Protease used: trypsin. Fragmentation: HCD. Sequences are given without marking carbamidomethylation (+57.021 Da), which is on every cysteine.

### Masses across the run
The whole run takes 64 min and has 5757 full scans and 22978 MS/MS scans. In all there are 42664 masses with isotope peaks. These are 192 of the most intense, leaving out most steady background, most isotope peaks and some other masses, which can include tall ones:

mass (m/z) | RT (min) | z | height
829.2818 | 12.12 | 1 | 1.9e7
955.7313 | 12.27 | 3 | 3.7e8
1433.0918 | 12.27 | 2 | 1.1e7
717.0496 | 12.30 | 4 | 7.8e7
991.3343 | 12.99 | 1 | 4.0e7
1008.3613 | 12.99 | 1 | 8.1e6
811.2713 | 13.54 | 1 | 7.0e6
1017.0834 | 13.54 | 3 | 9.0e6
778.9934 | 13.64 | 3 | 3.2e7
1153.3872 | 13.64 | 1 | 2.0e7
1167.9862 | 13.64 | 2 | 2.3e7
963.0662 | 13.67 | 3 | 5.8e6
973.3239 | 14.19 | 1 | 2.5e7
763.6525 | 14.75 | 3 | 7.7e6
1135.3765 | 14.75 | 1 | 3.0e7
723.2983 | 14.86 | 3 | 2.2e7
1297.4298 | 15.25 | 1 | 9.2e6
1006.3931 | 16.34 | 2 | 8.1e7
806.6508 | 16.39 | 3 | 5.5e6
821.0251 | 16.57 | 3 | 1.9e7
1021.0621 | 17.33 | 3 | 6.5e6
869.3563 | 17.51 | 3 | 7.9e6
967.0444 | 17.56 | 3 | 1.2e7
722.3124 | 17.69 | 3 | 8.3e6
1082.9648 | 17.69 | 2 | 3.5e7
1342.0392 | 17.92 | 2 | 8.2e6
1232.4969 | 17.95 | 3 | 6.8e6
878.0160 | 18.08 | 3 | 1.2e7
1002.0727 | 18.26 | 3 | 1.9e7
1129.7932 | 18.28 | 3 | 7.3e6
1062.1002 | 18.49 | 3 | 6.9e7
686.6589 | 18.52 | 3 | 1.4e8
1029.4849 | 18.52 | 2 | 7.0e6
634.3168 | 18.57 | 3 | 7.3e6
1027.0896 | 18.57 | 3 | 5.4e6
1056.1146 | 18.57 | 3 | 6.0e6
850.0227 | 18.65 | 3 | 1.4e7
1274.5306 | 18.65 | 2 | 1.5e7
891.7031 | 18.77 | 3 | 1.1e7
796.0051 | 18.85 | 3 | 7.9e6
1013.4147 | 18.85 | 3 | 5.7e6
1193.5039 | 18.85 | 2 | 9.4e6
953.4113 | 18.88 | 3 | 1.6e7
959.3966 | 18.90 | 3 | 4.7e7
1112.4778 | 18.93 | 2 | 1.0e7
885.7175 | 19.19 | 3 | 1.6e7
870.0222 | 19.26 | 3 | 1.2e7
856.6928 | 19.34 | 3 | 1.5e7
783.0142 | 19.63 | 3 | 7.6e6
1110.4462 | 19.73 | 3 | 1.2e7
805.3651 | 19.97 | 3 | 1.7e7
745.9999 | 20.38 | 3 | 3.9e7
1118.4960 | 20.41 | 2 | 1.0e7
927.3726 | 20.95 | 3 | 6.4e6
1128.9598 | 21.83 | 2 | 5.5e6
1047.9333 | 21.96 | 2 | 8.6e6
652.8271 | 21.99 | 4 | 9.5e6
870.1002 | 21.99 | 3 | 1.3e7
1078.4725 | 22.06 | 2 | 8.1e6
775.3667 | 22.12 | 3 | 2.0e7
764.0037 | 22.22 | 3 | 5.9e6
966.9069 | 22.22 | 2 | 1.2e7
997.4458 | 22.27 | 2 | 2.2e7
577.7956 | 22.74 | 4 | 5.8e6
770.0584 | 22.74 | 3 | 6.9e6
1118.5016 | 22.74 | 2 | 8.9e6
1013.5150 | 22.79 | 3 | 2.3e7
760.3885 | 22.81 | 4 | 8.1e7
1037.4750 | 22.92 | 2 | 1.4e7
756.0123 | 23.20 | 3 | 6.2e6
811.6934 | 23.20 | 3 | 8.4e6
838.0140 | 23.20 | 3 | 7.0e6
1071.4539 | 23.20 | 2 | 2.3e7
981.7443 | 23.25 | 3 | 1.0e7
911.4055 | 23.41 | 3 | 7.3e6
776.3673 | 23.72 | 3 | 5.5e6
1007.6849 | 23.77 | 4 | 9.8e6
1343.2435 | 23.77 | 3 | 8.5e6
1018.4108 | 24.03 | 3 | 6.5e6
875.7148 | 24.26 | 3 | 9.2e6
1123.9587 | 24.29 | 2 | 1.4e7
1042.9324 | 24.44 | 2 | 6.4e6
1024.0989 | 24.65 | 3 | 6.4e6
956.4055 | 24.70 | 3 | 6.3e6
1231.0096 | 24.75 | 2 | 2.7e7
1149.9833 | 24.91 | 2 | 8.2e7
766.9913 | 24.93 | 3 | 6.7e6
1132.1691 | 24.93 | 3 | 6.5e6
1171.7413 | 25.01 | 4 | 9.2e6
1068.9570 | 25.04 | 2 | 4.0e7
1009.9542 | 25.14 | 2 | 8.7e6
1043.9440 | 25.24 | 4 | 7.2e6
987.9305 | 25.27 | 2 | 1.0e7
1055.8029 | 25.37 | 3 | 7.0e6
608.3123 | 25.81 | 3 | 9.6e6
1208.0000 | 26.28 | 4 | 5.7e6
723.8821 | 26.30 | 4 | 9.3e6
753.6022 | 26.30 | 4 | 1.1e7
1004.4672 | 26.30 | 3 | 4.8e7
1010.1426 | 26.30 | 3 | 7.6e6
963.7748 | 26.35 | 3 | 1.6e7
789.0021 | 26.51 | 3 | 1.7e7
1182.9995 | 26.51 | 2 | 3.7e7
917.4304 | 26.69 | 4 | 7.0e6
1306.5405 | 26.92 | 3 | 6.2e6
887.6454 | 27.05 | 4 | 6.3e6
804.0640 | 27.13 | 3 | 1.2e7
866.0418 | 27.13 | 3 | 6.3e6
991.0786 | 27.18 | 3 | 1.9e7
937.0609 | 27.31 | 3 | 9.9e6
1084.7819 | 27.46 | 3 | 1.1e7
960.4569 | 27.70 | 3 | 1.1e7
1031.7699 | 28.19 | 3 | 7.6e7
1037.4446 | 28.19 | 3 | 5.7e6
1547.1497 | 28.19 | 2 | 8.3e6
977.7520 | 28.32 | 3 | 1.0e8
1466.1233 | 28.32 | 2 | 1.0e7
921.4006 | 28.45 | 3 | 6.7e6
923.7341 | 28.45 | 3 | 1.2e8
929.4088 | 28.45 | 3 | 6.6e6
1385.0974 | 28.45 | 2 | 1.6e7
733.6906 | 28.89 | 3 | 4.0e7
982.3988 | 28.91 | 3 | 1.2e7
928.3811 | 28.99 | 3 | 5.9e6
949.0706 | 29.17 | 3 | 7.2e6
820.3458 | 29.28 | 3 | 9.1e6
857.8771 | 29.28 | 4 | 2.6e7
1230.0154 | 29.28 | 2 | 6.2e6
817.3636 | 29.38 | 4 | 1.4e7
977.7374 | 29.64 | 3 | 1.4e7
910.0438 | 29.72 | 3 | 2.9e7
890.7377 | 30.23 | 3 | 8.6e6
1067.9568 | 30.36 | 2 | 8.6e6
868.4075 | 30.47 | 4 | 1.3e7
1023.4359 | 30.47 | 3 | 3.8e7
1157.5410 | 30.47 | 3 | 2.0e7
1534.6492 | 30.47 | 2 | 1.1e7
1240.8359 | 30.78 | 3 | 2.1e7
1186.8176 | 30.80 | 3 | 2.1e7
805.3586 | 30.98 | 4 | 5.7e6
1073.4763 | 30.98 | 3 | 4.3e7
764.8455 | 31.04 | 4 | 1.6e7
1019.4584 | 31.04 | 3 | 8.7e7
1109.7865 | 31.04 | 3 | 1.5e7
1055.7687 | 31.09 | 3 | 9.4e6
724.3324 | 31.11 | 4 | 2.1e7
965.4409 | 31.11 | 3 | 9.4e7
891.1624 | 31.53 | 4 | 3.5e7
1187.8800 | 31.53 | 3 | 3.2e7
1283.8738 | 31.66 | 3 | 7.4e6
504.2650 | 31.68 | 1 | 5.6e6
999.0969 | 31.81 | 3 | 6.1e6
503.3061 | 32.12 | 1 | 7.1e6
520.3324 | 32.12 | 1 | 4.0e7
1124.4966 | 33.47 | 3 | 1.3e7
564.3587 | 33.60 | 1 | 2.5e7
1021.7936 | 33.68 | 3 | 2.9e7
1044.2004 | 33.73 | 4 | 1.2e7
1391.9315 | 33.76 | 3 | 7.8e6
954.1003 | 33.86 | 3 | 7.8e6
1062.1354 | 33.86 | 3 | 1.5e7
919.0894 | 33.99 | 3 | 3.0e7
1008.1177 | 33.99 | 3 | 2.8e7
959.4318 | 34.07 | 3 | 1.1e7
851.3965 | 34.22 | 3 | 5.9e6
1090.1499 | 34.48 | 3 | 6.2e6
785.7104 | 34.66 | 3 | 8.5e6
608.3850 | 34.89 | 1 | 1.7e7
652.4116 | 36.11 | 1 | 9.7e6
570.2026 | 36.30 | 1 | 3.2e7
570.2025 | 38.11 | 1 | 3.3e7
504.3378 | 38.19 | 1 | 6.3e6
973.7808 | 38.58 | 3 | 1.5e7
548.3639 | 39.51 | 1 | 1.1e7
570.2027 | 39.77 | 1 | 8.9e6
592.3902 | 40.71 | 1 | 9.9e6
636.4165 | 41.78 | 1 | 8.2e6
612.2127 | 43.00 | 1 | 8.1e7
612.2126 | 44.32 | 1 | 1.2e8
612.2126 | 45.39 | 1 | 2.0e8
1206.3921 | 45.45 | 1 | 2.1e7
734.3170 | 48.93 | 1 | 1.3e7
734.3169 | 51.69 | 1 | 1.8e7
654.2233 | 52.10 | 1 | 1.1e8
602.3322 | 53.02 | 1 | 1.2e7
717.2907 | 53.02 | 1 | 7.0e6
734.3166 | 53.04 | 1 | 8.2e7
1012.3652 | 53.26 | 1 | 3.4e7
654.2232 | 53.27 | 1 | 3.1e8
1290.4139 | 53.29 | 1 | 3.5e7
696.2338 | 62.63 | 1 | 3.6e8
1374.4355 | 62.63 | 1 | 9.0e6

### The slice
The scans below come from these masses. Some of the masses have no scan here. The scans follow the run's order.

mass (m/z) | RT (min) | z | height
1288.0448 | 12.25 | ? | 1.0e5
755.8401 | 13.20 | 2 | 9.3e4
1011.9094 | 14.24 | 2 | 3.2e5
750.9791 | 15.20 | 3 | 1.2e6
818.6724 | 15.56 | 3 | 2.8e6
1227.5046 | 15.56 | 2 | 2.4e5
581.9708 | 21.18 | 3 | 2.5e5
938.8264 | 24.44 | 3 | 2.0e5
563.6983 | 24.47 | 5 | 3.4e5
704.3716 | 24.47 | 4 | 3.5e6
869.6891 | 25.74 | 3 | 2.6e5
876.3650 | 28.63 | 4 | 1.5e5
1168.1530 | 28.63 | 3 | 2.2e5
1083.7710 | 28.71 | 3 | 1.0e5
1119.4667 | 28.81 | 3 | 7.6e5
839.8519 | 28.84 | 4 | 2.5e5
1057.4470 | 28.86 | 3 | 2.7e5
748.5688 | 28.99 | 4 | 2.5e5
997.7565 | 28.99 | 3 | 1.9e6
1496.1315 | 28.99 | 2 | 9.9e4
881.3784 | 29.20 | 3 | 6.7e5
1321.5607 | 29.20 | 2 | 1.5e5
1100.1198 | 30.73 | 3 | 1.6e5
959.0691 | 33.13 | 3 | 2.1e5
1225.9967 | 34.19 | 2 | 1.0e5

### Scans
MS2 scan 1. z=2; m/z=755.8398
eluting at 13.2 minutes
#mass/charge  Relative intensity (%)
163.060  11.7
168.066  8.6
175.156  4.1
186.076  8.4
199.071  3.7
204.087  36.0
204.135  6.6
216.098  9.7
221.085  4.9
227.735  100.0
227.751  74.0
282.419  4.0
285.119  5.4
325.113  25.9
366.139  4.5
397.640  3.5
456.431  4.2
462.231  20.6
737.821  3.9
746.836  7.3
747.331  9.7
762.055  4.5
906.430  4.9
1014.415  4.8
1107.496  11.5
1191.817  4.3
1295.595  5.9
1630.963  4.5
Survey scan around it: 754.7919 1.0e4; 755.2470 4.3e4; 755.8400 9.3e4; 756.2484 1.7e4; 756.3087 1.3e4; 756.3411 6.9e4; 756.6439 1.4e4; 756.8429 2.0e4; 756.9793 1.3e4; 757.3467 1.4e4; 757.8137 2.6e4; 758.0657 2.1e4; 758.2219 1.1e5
Hits:
* TNSTGGSSGNSVGGGSGK [0.90]
Explained peaks:
204.135 → y(2)
462.231 → y(6)
906.430 → y(11)
1107.496 → y(14)
1295.595 → y(16)
216.098 → b(2)
199.071 → b(2)-17
285.119 → b(3)-18
746.836 → precursor-18^2
747.331 → precursor-17^2

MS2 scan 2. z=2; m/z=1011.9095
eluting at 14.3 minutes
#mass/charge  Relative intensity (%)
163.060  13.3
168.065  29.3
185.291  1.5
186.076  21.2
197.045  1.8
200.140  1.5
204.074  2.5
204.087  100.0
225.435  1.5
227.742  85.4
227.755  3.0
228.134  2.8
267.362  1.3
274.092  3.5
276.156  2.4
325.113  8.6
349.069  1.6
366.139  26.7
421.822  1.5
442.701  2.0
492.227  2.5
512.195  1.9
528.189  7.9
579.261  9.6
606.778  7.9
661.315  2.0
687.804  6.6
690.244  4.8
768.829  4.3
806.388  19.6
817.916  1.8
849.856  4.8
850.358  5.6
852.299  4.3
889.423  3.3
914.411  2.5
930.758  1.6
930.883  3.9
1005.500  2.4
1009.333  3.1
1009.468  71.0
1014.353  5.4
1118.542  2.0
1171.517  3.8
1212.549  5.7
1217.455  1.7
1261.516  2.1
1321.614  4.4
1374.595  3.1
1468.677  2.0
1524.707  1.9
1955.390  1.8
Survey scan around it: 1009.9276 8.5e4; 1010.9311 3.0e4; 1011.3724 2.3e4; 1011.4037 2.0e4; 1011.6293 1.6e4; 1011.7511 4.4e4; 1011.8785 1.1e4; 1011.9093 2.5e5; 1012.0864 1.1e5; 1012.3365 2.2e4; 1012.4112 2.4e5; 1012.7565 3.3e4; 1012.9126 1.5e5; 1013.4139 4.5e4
Hits:
* NISSEEK plus an N-glycan near 1216 Da; its composition is open [0.90]
Explained peaks:
276.156 → y(2)
492.227 → y(4)
579.261 → y(5)
228.134 → b(2)
200.140 → a(2)
168.065 → HexNAc-2H2O oxonium
186.076 → HexNAc-H2O oxonium
204.087 → HexNAc oxonium
366.139 → HexHexNAc oxonium
528.189 → Hex2HexNAc oxonium
606.778 → Y2^2
687.804 → Y3^2
768.829 → Y4^2
806.388 → Y0
849.856 → Y5^2
1009.468 → Y1
1212.549 → Y2
1374.595 → Y3
850.358 → Y5^2 isotope

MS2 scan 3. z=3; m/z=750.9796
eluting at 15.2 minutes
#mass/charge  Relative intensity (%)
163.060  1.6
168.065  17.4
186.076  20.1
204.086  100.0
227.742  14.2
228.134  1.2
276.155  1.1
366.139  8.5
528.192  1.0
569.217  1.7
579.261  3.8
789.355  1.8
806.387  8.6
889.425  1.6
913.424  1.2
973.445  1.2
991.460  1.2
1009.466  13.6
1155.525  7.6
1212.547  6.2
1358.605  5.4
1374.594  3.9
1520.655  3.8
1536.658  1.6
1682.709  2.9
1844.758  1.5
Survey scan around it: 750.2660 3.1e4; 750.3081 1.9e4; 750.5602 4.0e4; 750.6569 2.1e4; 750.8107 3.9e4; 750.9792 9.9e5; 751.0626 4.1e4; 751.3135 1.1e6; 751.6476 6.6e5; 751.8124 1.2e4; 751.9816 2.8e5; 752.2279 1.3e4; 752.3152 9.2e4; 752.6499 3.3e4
Hits:
* N[Glycan:HexNAc4Hex3Fuc1]ISSEEK [0.90]
Explained peaks:
276.155 → y(2)
579.261 → y(5)
228.134 → b(2)
168.065 → HexNAc-2H2O oxonium
186.076 → HexNAc-H2O oxonium
204.086 → HexNAc oxonium
366.139 → HexHexNAc oxonium
528.192 → Hex2HexNAc oxonium
806.387 → Y0
1009.466 → Y1
1155.525 → Y1+Fuc
1212.547 → Y2
1358.605 → Y2+Fuc
1374.594 → Y3
1536.658 → Y4

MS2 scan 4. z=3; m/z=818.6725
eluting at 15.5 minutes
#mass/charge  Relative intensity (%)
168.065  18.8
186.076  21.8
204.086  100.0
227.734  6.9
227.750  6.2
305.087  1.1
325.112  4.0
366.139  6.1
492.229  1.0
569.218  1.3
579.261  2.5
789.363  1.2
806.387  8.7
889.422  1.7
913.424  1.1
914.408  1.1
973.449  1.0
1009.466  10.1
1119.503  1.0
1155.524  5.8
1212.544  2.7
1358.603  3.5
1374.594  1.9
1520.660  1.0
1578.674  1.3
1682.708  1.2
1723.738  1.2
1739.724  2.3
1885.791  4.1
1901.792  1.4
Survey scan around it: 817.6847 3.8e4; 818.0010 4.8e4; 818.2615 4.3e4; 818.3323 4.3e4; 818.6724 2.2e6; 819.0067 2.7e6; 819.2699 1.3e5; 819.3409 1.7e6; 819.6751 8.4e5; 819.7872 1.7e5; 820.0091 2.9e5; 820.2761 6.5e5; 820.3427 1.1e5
Hits:
* N[Glycan:HexNAc5Hex3Fuc1]ISSEEK [0.90]
Explained peaks:
492.229 → y(4)
579.261 → y(5)
168.065 → HexNAc-2H2O oxonium
186.076 → HexNAc-H2O oxonium
204.086 → HexNAc oxonium
366.139 → HexHexNAc oxonium
806.387 → Y0
1009.466 → Y1
1155.524 → Y1+Fuc
1212.544 → Y2
1358.603 → Y2+Fuc
1374.594 → Y3

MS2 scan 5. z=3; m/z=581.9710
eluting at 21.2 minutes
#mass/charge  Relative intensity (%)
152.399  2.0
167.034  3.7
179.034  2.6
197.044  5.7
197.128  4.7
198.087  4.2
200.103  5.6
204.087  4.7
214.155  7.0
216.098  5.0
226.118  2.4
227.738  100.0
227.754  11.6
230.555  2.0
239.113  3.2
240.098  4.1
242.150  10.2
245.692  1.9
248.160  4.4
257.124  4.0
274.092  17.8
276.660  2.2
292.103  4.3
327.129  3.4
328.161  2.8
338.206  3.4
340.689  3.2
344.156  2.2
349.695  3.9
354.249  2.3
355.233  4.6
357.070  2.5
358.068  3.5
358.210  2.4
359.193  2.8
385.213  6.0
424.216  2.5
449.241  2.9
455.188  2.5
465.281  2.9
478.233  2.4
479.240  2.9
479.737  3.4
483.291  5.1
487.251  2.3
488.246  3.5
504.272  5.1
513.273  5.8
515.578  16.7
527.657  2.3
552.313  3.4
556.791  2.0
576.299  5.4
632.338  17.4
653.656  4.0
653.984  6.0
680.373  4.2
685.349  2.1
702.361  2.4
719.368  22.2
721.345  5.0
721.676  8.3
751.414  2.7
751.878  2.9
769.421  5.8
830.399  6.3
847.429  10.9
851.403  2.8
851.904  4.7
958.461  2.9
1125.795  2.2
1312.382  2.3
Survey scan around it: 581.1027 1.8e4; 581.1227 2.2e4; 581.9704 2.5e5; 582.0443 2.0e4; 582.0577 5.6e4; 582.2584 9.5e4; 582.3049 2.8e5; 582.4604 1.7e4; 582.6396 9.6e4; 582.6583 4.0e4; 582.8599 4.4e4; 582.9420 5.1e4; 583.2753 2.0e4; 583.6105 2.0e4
Hits:
* QLLQSQAQQSGAQQTK [0.99]
Explained peaks:
248.160 → y(2)
504.272 → y(4)
632.338 → y(6)
719.368 → y(7)
847.429 → y(8)
424.216 → y(8)^2
488.246 → y(9)^2
751.878 → y(14)^2
242.150 → b(2)
355.233 → b(3)
483.291 → b(4)
769.421 → b(7)
358.210 → y(3)-18
359.193 → y(3)-17
487.251 → y(4)-17
830.399 → y(8)-17
958.461 → y(9)-17
479.240 → y(9)-18^2
479.737 → y(9)-17^2
338.206 → b(3)-17
465.281 → b(4)-18
552.313 → b(5)-18
680.373 → b(6)-18
751.414 → b(7)-18
214.155 → a(2)
576.299 → precursor-17^3
198.087 → int. SGA-18
216.098 → int. SGA
257.124 → int. GAQ
328.161 → int. QAQ
344.156 → int. QSQ

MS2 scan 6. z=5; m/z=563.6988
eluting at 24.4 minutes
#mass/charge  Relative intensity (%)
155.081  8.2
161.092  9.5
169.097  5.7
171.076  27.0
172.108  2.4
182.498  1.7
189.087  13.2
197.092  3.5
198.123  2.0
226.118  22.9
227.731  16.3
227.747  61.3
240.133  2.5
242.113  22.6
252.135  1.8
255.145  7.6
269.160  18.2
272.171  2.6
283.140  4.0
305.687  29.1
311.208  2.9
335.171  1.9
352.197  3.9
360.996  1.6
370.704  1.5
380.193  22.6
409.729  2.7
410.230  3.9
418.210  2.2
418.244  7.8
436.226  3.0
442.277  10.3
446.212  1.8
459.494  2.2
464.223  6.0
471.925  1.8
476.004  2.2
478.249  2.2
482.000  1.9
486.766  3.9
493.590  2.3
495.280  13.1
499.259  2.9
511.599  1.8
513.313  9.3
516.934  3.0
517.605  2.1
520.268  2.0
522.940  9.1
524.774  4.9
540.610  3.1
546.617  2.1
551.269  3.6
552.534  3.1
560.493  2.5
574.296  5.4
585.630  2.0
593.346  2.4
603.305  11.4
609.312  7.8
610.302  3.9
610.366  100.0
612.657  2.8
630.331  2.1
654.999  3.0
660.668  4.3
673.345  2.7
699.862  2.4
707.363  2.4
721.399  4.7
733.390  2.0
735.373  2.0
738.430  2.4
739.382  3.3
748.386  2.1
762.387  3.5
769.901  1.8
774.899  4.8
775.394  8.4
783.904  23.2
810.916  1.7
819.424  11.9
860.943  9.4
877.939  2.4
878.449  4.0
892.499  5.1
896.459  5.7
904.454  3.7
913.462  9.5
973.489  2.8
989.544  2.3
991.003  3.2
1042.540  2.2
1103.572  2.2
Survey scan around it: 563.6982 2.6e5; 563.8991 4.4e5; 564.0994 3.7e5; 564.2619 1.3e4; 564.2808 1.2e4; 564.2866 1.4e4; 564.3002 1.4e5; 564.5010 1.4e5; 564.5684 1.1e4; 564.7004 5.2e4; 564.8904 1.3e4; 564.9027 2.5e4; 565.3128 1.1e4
Hits:
* STAPAASHPAGKPQPGPTTAPGPQPAGLPR [0.90]
Explained peaks:
272.171 → y(2)
442.277 → y(4)
513.313 → y(5)
610.366 → y(6)
305.687 → y(6)^2
738.430 → y(7)
418.244 → y(8)^2
892.499 → y(9)
989.544 → y(10)
495.280 → y(10)^2
189.087 → b(2)
699.862 → b(15)^2
877.939 → b(19)^2
585.630 → b(19)^3
913.462 → b(20)^2
609.312 → b(20)^3
660.668 → b(22)^3
255.145 → y(2)-17
721.399 → y(7)-17
409.729 → y(8)-17^2
486.766 → y(10)-17^2
171.076 → b(2)-18
242.113 → b(3)-18
904.454 → b(20)-18^2
161.092 → a(2)
155.081 → int. PG
169.097 → int. AP
198.123 → int. PQ-28
226.118 → int. PQ
240.133 → int. APA
252.135 → int. PGP
283.140 → int. QPG
380.193 → int. PQPG
464.223 → int. PAASH

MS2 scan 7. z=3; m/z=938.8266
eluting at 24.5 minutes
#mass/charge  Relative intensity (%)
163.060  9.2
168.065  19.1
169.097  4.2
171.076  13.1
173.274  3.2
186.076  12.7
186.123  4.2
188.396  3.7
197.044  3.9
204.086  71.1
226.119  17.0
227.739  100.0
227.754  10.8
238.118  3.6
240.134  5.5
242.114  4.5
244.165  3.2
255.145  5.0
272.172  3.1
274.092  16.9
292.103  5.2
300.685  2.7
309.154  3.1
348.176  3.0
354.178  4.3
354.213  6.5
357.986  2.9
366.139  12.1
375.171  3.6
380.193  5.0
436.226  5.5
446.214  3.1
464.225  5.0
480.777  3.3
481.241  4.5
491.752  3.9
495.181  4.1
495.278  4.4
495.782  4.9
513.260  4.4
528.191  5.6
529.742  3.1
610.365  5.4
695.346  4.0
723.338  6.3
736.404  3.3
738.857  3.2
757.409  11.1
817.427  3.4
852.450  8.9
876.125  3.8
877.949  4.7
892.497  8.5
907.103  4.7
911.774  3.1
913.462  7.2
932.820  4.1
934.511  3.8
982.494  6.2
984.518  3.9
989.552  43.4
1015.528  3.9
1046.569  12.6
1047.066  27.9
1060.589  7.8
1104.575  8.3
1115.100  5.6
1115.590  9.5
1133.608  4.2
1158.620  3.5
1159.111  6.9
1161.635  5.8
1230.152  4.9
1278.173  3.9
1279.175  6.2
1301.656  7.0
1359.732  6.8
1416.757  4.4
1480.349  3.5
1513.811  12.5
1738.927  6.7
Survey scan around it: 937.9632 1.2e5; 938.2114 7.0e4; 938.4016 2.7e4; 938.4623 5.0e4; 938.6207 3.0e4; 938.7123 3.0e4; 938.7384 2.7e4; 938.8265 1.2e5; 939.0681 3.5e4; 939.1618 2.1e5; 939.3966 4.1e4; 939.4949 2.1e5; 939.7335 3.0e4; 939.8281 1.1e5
The same neutral mass as scan 6, at another charge and at about the same time. Shared peaks include scan 6's b(19)^2, b(20)^2, y(2), y(6), y(9), y(10) and y(10)^2.
Hits:
* STAPAASHPAGKPQPGPTTAPGPQPAGLPR [0.99]
Explained peaks:
272.172 → y(2)
610.365 → y(6)
892.497 → y(9)
989.552 → y(10)
495.278 → y(10)^2
1060.589 → y(11)
1161.635 → y(12)
1359.732 → y(14)
1416.757 → y(15)
1513.811 → y(16)
757.409 → y(16)^2
1738.927 → y(18)
1046.569 → y(22)^2
1115.100 → y(23)^2
1158.620 → y(24)^2
1278.173 → y(27)^2
852.450 → y(27)^3
723.338 → b(8)
446.214 → b(10)^2
1301.656 → b(14)
877.949 → b(19)^2
913.462 → b(20)^2
255.145 → y(2)-17
171.076 → b(2)-18
242.114 → b(3)-18
481.241 → b(6)-18
695.346 → a(8)
932.820 → precursor-18^3
226.119 → int. PAG
240.134 → int. APA
354.178 → int. QPAG
354.213 → int. KPQ
380.193 → int. PQPG
464.225 → int. PAASH
495.782 → y(10)^2 isotope
1047.066 → y(22)^2 isotope

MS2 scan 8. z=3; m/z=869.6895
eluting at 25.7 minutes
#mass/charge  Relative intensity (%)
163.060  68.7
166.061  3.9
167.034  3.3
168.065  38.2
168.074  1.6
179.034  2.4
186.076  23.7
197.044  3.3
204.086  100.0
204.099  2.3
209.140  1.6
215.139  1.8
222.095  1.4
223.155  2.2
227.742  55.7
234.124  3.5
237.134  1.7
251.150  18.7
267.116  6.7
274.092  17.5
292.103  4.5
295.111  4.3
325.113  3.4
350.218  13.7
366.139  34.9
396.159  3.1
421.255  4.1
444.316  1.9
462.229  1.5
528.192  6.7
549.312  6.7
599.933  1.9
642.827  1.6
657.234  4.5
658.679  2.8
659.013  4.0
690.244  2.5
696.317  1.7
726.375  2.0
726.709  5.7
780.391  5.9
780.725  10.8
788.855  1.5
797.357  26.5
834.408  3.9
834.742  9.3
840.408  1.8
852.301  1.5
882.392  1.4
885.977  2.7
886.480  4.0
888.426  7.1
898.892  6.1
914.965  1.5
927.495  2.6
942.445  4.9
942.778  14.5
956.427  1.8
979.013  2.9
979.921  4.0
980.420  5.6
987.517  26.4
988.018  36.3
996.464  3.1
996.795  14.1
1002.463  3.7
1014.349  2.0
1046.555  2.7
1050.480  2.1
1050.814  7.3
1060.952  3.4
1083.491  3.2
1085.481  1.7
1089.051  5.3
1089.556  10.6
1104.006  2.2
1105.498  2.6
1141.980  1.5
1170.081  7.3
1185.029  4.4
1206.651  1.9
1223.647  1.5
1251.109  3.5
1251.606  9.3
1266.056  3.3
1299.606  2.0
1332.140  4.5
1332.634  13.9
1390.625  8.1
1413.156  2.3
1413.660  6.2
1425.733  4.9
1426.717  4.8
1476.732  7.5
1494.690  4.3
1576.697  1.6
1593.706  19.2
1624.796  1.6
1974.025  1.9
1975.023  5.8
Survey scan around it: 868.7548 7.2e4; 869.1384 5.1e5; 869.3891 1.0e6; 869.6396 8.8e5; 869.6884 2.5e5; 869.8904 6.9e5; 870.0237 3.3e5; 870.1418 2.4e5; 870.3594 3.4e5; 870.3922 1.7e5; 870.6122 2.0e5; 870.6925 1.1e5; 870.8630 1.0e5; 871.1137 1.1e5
Hits:
* MYTLEQYNNSK carrying about 1216 Da of N-glycan of unsettled composition [0.90]
Explained peaks:
462.229 → y(4)
882.392 → y(7)
295.111 → b(2)
396.159 → b(3)
267.116 → a(2)
168.065 → HexNAc-2H2O oxonium
186.076 → HexNAc-H2O oxonium
204.086 → HexNAc oxonium
366.139 → HexHexNAc oxonium
528.192 → Hex2HexNAc oxonium
797.357 → Y1^2
898.892 → Y2^2
979.921 → Y3^2
1060.952 → Y4^2
1141.980 → Y5^2
1390.625 → Y0
1593.706 → Y1
980.420 → Y3^2 isotope

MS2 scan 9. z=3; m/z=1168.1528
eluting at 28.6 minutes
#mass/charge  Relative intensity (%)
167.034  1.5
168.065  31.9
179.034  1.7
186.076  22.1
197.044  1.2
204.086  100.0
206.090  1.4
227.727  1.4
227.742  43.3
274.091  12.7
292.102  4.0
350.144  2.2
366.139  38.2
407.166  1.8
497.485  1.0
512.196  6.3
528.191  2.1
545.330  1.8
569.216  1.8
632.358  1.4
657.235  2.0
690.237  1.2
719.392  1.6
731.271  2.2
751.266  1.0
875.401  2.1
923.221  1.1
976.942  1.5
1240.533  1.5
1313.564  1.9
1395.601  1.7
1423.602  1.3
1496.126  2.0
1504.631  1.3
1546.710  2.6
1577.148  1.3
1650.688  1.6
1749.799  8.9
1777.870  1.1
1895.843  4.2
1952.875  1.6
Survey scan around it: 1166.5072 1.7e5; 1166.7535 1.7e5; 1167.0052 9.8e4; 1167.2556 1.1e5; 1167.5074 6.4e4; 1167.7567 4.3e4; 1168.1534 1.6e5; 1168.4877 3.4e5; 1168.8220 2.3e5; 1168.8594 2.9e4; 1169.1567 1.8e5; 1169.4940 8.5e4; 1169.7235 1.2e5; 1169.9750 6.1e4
Hits:
* GNYSCFVSSPSITK with an N-glycan of about 1956 Da, composition not settled [0.90]
Explained peaks:
545.330 → y(5)
632.358 → y(6)
719.392 → y(7)
168.065 → HexNAc-2H2O oxonium
186.076 → HexNAc-H2O oxonium
204.086 → HexNAc oxonium
366.139 → HexHexNAc oxonium
512.196 → HexHexNAcFuc oxonium
528.191 → Hex2HexNAc oxonium
875.401 → Y1^2
976.942 → Y2^2
1546.710 → Y0
1749.799 → Y1
1895.843 → Y1+Fuc
1952.875 → Y2

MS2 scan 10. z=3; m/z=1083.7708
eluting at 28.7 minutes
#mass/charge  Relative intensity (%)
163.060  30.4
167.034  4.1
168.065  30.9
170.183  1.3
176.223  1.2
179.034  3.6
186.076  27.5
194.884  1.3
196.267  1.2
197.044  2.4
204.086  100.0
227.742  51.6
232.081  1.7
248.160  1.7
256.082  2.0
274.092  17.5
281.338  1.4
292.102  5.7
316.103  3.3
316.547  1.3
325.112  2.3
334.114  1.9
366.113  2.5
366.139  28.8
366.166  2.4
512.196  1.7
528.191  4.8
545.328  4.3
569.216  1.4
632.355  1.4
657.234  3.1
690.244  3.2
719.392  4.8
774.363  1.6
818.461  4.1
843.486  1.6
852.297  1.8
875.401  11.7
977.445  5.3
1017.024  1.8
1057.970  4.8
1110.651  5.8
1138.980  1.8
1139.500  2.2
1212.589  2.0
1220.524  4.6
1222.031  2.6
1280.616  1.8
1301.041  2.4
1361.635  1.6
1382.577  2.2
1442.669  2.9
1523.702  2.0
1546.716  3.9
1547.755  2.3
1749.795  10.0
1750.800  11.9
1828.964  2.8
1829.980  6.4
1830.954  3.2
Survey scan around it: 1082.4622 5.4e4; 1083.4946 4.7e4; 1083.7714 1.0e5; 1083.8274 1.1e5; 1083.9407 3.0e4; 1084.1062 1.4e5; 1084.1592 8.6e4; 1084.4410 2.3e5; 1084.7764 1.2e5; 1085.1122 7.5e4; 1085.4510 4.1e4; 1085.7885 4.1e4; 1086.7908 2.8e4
Hits:
* GNYSCFVSSPSITK, glycosylated (about 1703 Da of glycan, composition uncertain) [0.90]
Explained peaks:
248.160 → y(2)
545.328 → y(5)
632.355 → y(6)
719.392 → y(7)
818.461 → y(8)
1212.589 → y(11)
168.065 → HexNAc-2H2O oxonium
186.076 → HexNAc-H2O oxonium
204.086 → HexNAc oxonium
366.139 → HexHexNAc oxonium
528.191 → Hex2HexNAc oxonium
875.401 → Y1^2
1057.970 → Y3^2
1546.716 → Y0
1749.795 → Y1
1750.800 → Y1 isotope

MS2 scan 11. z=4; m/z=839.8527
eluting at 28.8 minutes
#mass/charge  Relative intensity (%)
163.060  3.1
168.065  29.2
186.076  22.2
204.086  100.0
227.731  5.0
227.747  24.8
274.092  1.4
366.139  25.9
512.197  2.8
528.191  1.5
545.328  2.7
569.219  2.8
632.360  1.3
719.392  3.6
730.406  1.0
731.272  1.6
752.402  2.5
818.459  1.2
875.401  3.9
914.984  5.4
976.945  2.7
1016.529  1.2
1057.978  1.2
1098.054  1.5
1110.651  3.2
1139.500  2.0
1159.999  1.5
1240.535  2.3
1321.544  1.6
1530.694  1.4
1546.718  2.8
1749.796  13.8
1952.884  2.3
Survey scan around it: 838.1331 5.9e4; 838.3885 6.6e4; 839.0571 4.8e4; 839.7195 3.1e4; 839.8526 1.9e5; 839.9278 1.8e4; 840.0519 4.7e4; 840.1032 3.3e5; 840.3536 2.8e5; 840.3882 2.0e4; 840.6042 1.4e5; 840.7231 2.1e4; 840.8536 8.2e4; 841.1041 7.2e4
Hits:
* GN[Glycan:HexNAc5Hex4Fuc1]YSCFVSSPSITK [0.90]
Explained peaks:
545.328 → y(5)
632.360 → y(6)
719.392 → y(7)
818.459 → y(8)
168.065 → HexNAc-2H2O oxonium
186.076 → HexNAc-H2O oxonium
204.086 → HexNAc oxonium
366.139 → HexHexNAc oxonium
512.197 → HexHexNAcFuc oxonium
528.191 → Hex2HexNAc oxonium
875.401 → Y1^2
976.945 → Y2^2
1057.978 → Y3^2
1546.718 → Y0
1749.796 → Y1
1952.884 → Y2

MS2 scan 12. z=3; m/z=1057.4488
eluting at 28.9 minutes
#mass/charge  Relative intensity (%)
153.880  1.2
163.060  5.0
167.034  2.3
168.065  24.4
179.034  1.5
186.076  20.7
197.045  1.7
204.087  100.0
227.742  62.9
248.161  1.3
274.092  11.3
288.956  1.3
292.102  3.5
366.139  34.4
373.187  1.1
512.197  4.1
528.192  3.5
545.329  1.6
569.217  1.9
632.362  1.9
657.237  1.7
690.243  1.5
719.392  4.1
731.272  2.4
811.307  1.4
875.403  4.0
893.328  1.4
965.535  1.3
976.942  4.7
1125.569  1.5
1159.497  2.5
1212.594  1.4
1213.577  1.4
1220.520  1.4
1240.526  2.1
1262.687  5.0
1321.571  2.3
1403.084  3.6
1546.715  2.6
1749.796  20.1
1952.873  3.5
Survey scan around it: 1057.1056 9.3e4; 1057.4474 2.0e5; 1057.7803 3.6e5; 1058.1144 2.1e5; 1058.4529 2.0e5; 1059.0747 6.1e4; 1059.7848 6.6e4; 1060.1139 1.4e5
Hits:
* GNYSCFVSSPSITK plus an N-glycan near 1623 Da; its composition is open, taking the precursor as the M+1 isotope peak [0.90]
Explained peaks:
248.161 → y(2)
545.329 → y(5)
632.362 → y(6)
719.392 → y(7)
965.535 → y(9)
1125.569 → y(10)
1212.594 → y(11)
811.307 → b(7)-17
168.065 → HexNAc-2H2O oxonium
186.076 → HexNAc-H2O oxonium
204.087 → HexNAc oxonium
366.139 → HexHexNAc oxonium
528.192 → Hex2HexNAc oxonium
875.403 → Y1^2
976.942 → Y2^2
1546.715 → Y0
1749.796 → Y1
1952.873 → Y2

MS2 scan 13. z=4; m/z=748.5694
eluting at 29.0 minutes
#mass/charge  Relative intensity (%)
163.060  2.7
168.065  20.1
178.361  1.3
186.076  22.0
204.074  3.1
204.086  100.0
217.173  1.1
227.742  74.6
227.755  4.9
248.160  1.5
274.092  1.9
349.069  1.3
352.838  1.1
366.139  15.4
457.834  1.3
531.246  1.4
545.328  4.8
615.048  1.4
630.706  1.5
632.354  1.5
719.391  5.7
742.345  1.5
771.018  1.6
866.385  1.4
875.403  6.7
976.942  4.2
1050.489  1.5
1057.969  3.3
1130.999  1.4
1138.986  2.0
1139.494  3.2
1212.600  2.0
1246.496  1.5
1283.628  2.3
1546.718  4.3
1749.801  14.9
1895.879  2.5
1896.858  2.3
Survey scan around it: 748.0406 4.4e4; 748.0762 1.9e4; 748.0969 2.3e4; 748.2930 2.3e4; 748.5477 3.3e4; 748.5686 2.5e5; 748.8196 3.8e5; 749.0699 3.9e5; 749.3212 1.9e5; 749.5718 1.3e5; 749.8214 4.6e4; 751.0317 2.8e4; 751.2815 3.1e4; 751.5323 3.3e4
Hits:
* GN[Glycan:HexNAc4Hex3Fuc1]YSCFVSSPSITK [0.90]
Explained peaks:
248.160 → y(2)
545.328 → y(5)
632.354 → y(6)
719.391 → y(7)
1212.600 → y(11)
168.065 → HexNAc-2H2O oxonium
186.076 → HexNAc-H2O oxonium
204.086 → HexNAc oxonium
366.139 → HexHexNAc oxonium
875.403 → Y1^2
976.942 → Y2^2
1057.969 → Y3^2
1138.986 → Y4^2
1546.718 → Y0
1749.801 → Y1
1139.494 → Y4^2 isotope

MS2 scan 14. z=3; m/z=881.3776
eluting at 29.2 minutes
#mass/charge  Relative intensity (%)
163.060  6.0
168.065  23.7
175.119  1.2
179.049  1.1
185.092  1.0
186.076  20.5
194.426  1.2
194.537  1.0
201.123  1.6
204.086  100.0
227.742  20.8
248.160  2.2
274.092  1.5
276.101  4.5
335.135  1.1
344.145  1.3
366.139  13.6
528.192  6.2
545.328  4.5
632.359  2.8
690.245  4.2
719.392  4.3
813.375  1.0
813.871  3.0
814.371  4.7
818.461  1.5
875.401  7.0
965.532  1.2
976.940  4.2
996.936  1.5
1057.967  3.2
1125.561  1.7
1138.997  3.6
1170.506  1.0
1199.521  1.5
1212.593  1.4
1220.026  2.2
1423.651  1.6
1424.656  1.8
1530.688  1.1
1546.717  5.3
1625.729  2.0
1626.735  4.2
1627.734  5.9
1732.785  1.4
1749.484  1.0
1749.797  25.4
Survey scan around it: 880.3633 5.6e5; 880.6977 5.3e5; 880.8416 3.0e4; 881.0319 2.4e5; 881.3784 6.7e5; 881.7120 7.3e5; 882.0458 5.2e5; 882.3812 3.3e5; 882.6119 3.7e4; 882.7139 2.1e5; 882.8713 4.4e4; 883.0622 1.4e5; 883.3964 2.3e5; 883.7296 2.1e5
Hits:
* GN[Glycan:HexNAc3Hex3]YSCFVSSPSITK [0.90]
Explained peaks:
248.160 → y(2)
545.328 → y(5)
632.359 → y(6)
719.392 → y(7)
818.461 → y(8)
965.532 → y(9)
1125.561 → y(10)
1212.593 → y(11)
335.135 → b(3)
168.065 → HexNAc-2H2O oxonium
186.076 → HexNAc-H2O oxonium
204.086 → HexNAc oxonium
366.139 → HexHexNAc oxonium
528.192 → Hex2HexNAc oxonium
875.401 → Y1^2
976.940 → Y2^2
1057.967 → Y3^2
1138.997 → Y4^2
1220.026 → Y5^2
1546.717 → Y0
1749.797 → Y1
185.092 → int. SP
201.123 → int. SI

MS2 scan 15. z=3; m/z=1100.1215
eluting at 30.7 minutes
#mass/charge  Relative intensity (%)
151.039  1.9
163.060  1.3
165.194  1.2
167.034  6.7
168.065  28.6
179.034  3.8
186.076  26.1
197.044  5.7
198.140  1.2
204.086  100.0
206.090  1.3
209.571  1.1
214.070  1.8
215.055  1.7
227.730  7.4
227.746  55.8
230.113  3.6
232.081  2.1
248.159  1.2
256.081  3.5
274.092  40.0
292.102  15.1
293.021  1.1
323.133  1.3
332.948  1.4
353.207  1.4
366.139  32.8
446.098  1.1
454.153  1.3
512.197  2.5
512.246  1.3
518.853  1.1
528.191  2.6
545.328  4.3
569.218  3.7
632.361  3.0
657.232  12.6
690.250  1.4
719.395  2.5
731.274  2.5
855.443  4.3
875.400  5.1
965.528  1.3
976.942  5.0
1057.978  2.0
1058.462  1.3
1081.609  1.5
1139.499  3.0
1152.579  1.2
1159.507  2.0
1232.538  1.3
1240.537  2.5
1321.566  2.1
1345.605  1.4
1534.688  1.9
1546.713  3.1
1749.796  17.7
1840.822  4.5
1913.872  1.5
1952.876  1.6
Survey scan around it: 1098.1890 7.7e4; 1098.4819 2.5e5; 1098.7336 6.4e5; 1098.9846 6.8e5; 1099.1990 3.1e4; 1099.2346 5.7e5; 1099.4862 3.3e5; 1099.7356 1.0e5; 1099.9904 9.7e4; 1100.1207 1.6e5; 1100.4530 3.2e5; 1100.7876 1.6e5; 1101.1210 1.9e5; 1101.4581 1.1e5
Hits:
* GNYSCFVSSPSITK with an N-glycan of about 1752 Da, composition not settled [0.90]
Explained peaks:
248.159 → y(2)
545.328 → y(5)
632.361 → y(6)
719.395 → y(7)
965.528 → y(9)
168.065 → HexNAc-2H2O oxonium
186.076 → HexNAc-H2O oxonium
204.086 → HexNAc oxonium
274.092 → NeuAc-H2O oxonium
292.102 → NeuAc oxonium
366.139 → HexHexNAc oxonium
528.191 → Hex2HexNAc oxonium
657.232 → HexHexNAcNeuAc oxonium
875.400 → Y1^2
976.942 → Y2^2
1546.713 → Y0
1749.796 → Y1
1952.876 → Y2

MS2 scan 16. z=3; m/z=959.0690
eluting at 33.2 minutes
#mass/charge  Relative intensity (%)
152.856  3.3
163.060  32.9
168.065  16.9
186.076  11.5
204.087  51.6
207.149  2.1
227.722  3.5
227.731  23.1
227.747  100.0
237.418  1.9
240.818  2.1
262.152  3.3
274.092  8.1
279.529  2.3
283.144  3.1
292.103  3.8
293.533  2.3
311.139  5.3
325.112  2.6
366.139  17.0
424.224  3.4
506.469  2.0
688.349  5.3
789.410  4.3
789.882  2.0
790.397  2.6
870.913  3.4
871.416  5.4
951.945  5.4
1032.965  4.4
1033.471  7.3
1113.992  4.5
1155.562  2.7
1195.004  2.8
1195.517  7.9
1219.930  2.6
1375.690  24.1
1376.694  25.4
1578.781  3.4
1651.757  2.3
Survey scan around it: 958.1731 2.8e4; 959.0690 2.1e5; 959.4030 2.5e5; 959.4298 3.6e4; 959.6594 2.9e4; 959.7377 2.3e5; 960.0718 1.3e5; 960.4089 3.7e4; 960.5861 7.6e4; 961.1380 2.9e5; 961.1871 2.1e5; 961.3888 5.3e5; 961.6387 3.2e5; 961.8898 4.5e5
Hits:
* FYLYPNISR carrying about 1703 Da of N-glycan of unsettled composition [0.90]
Explained peaks:
262.152 → y(2)
311.139 → b(2)
424.224 → b(3)
283.144 → a(2)
168.065 → HexNAc-2H2O oxonium
186.076 → HexNAc-H2O oxonium
204.087 → HexNAc oxonium
366.139 → HexHexNAc oxonium
688.349 → Y1^2
789.882 → Y2^2
870.913 → Y3^2
951.945 → Y4^2
1032.965 → Y5^2
1375.690 → Y1
1578.781 → Y2
871.416 → Y3^2 isotope
1033.471 → Y5^2 isotope
1376.694 → Y1 isotope

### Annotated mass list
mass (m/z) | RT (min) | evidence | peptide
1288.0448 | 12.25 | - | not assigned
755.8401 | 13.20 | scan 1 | TNSTGGSSGNSVGGGSGK
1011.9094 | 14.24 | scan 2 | NISSEEK, glycosylated (about 1216 Da of glycan, composition uncertain)
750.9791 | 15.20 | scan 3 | N[Glycan:HexNAc4Hex3Fuc1]ISSEEK
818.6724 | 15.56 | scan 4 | N[Glycan:HexNAc5Hex3Fuc1]ISSEEK
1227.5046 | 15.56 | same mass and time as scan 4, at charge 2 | N[Glycan:HexNAc5Hex3Fuc1]ISSEEK
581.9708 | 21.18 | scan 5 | QLLQSQAQQSGAQQTK
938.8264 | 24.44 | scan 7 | STAPAASHPAGKPQPGPTTAPGPQPAGLPR
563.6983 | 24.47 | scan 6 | STAPAASHPAGKPQPGPTTAPGPQPAGLPR
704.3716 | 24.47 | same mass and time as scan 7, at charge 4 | STAPAASHPAGKPQPGPTTAPGPQPAGLPR
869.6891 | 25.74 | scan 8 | MYTLEQYNNSK, glycosylated (about 1216 Da of glycan, composition uncertain)
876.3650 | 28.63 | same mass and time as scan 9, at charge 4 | GNYSCFVSSPSITK, glycosylated (about 1956 Da of glycan, composition uncertain)
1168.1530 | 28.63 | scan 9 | GNYSCFVSSPSITK, glycosylated (about 1956 Da of glycan, composition uncertain)
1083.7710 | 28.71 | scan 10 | GNYSCFVSSPSITK plus an N-glycan near 1703 Da; its composition is open
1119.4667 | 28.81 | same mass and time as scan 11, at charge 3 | GN[Glycan:HexNAc5Hex4Fuc1]YSCFVSSPSITK
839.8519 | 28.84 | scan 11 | GN[Glycan:HexNAc5Hex4Fuc1]YSCFVSSPSITK
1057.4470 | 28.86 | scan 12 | GNYSCFVSSPSITK carrying about 1623 Da of N-glycan of unsettled composition, taking the precursor as the M+1 isotope peak
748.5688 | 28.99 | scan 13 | GN[Glycan:HexNAc4Hex3Fuc1]YSCFVSSPSITK
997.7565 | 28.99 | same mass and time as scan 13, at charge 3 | GN[Glycan:HexNAc4Hex3Fuc1]YSCFVSSPSITK
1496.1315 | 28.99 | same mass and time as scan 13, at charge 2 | GN[Glycan:HexNAc4Hex3Fuc1]YSCFVSSPSITK
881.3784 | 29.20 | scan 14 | GN[Glycan:HexNAc3Hex3]YSCFVSSPSITK
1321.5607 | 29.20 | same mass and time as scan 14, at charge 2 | GN[Glycan:HexNAc3Hex3]YSCFVSSPSITK
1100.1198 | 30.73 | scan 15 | GNYSCFVSSPSITK, glycosylated (about 1752 Da of glycan, composition uncertain)
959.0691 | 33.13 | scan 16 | FYLYPNISR, glycosylated (about 1703 Da of glycan, composition uncertain)
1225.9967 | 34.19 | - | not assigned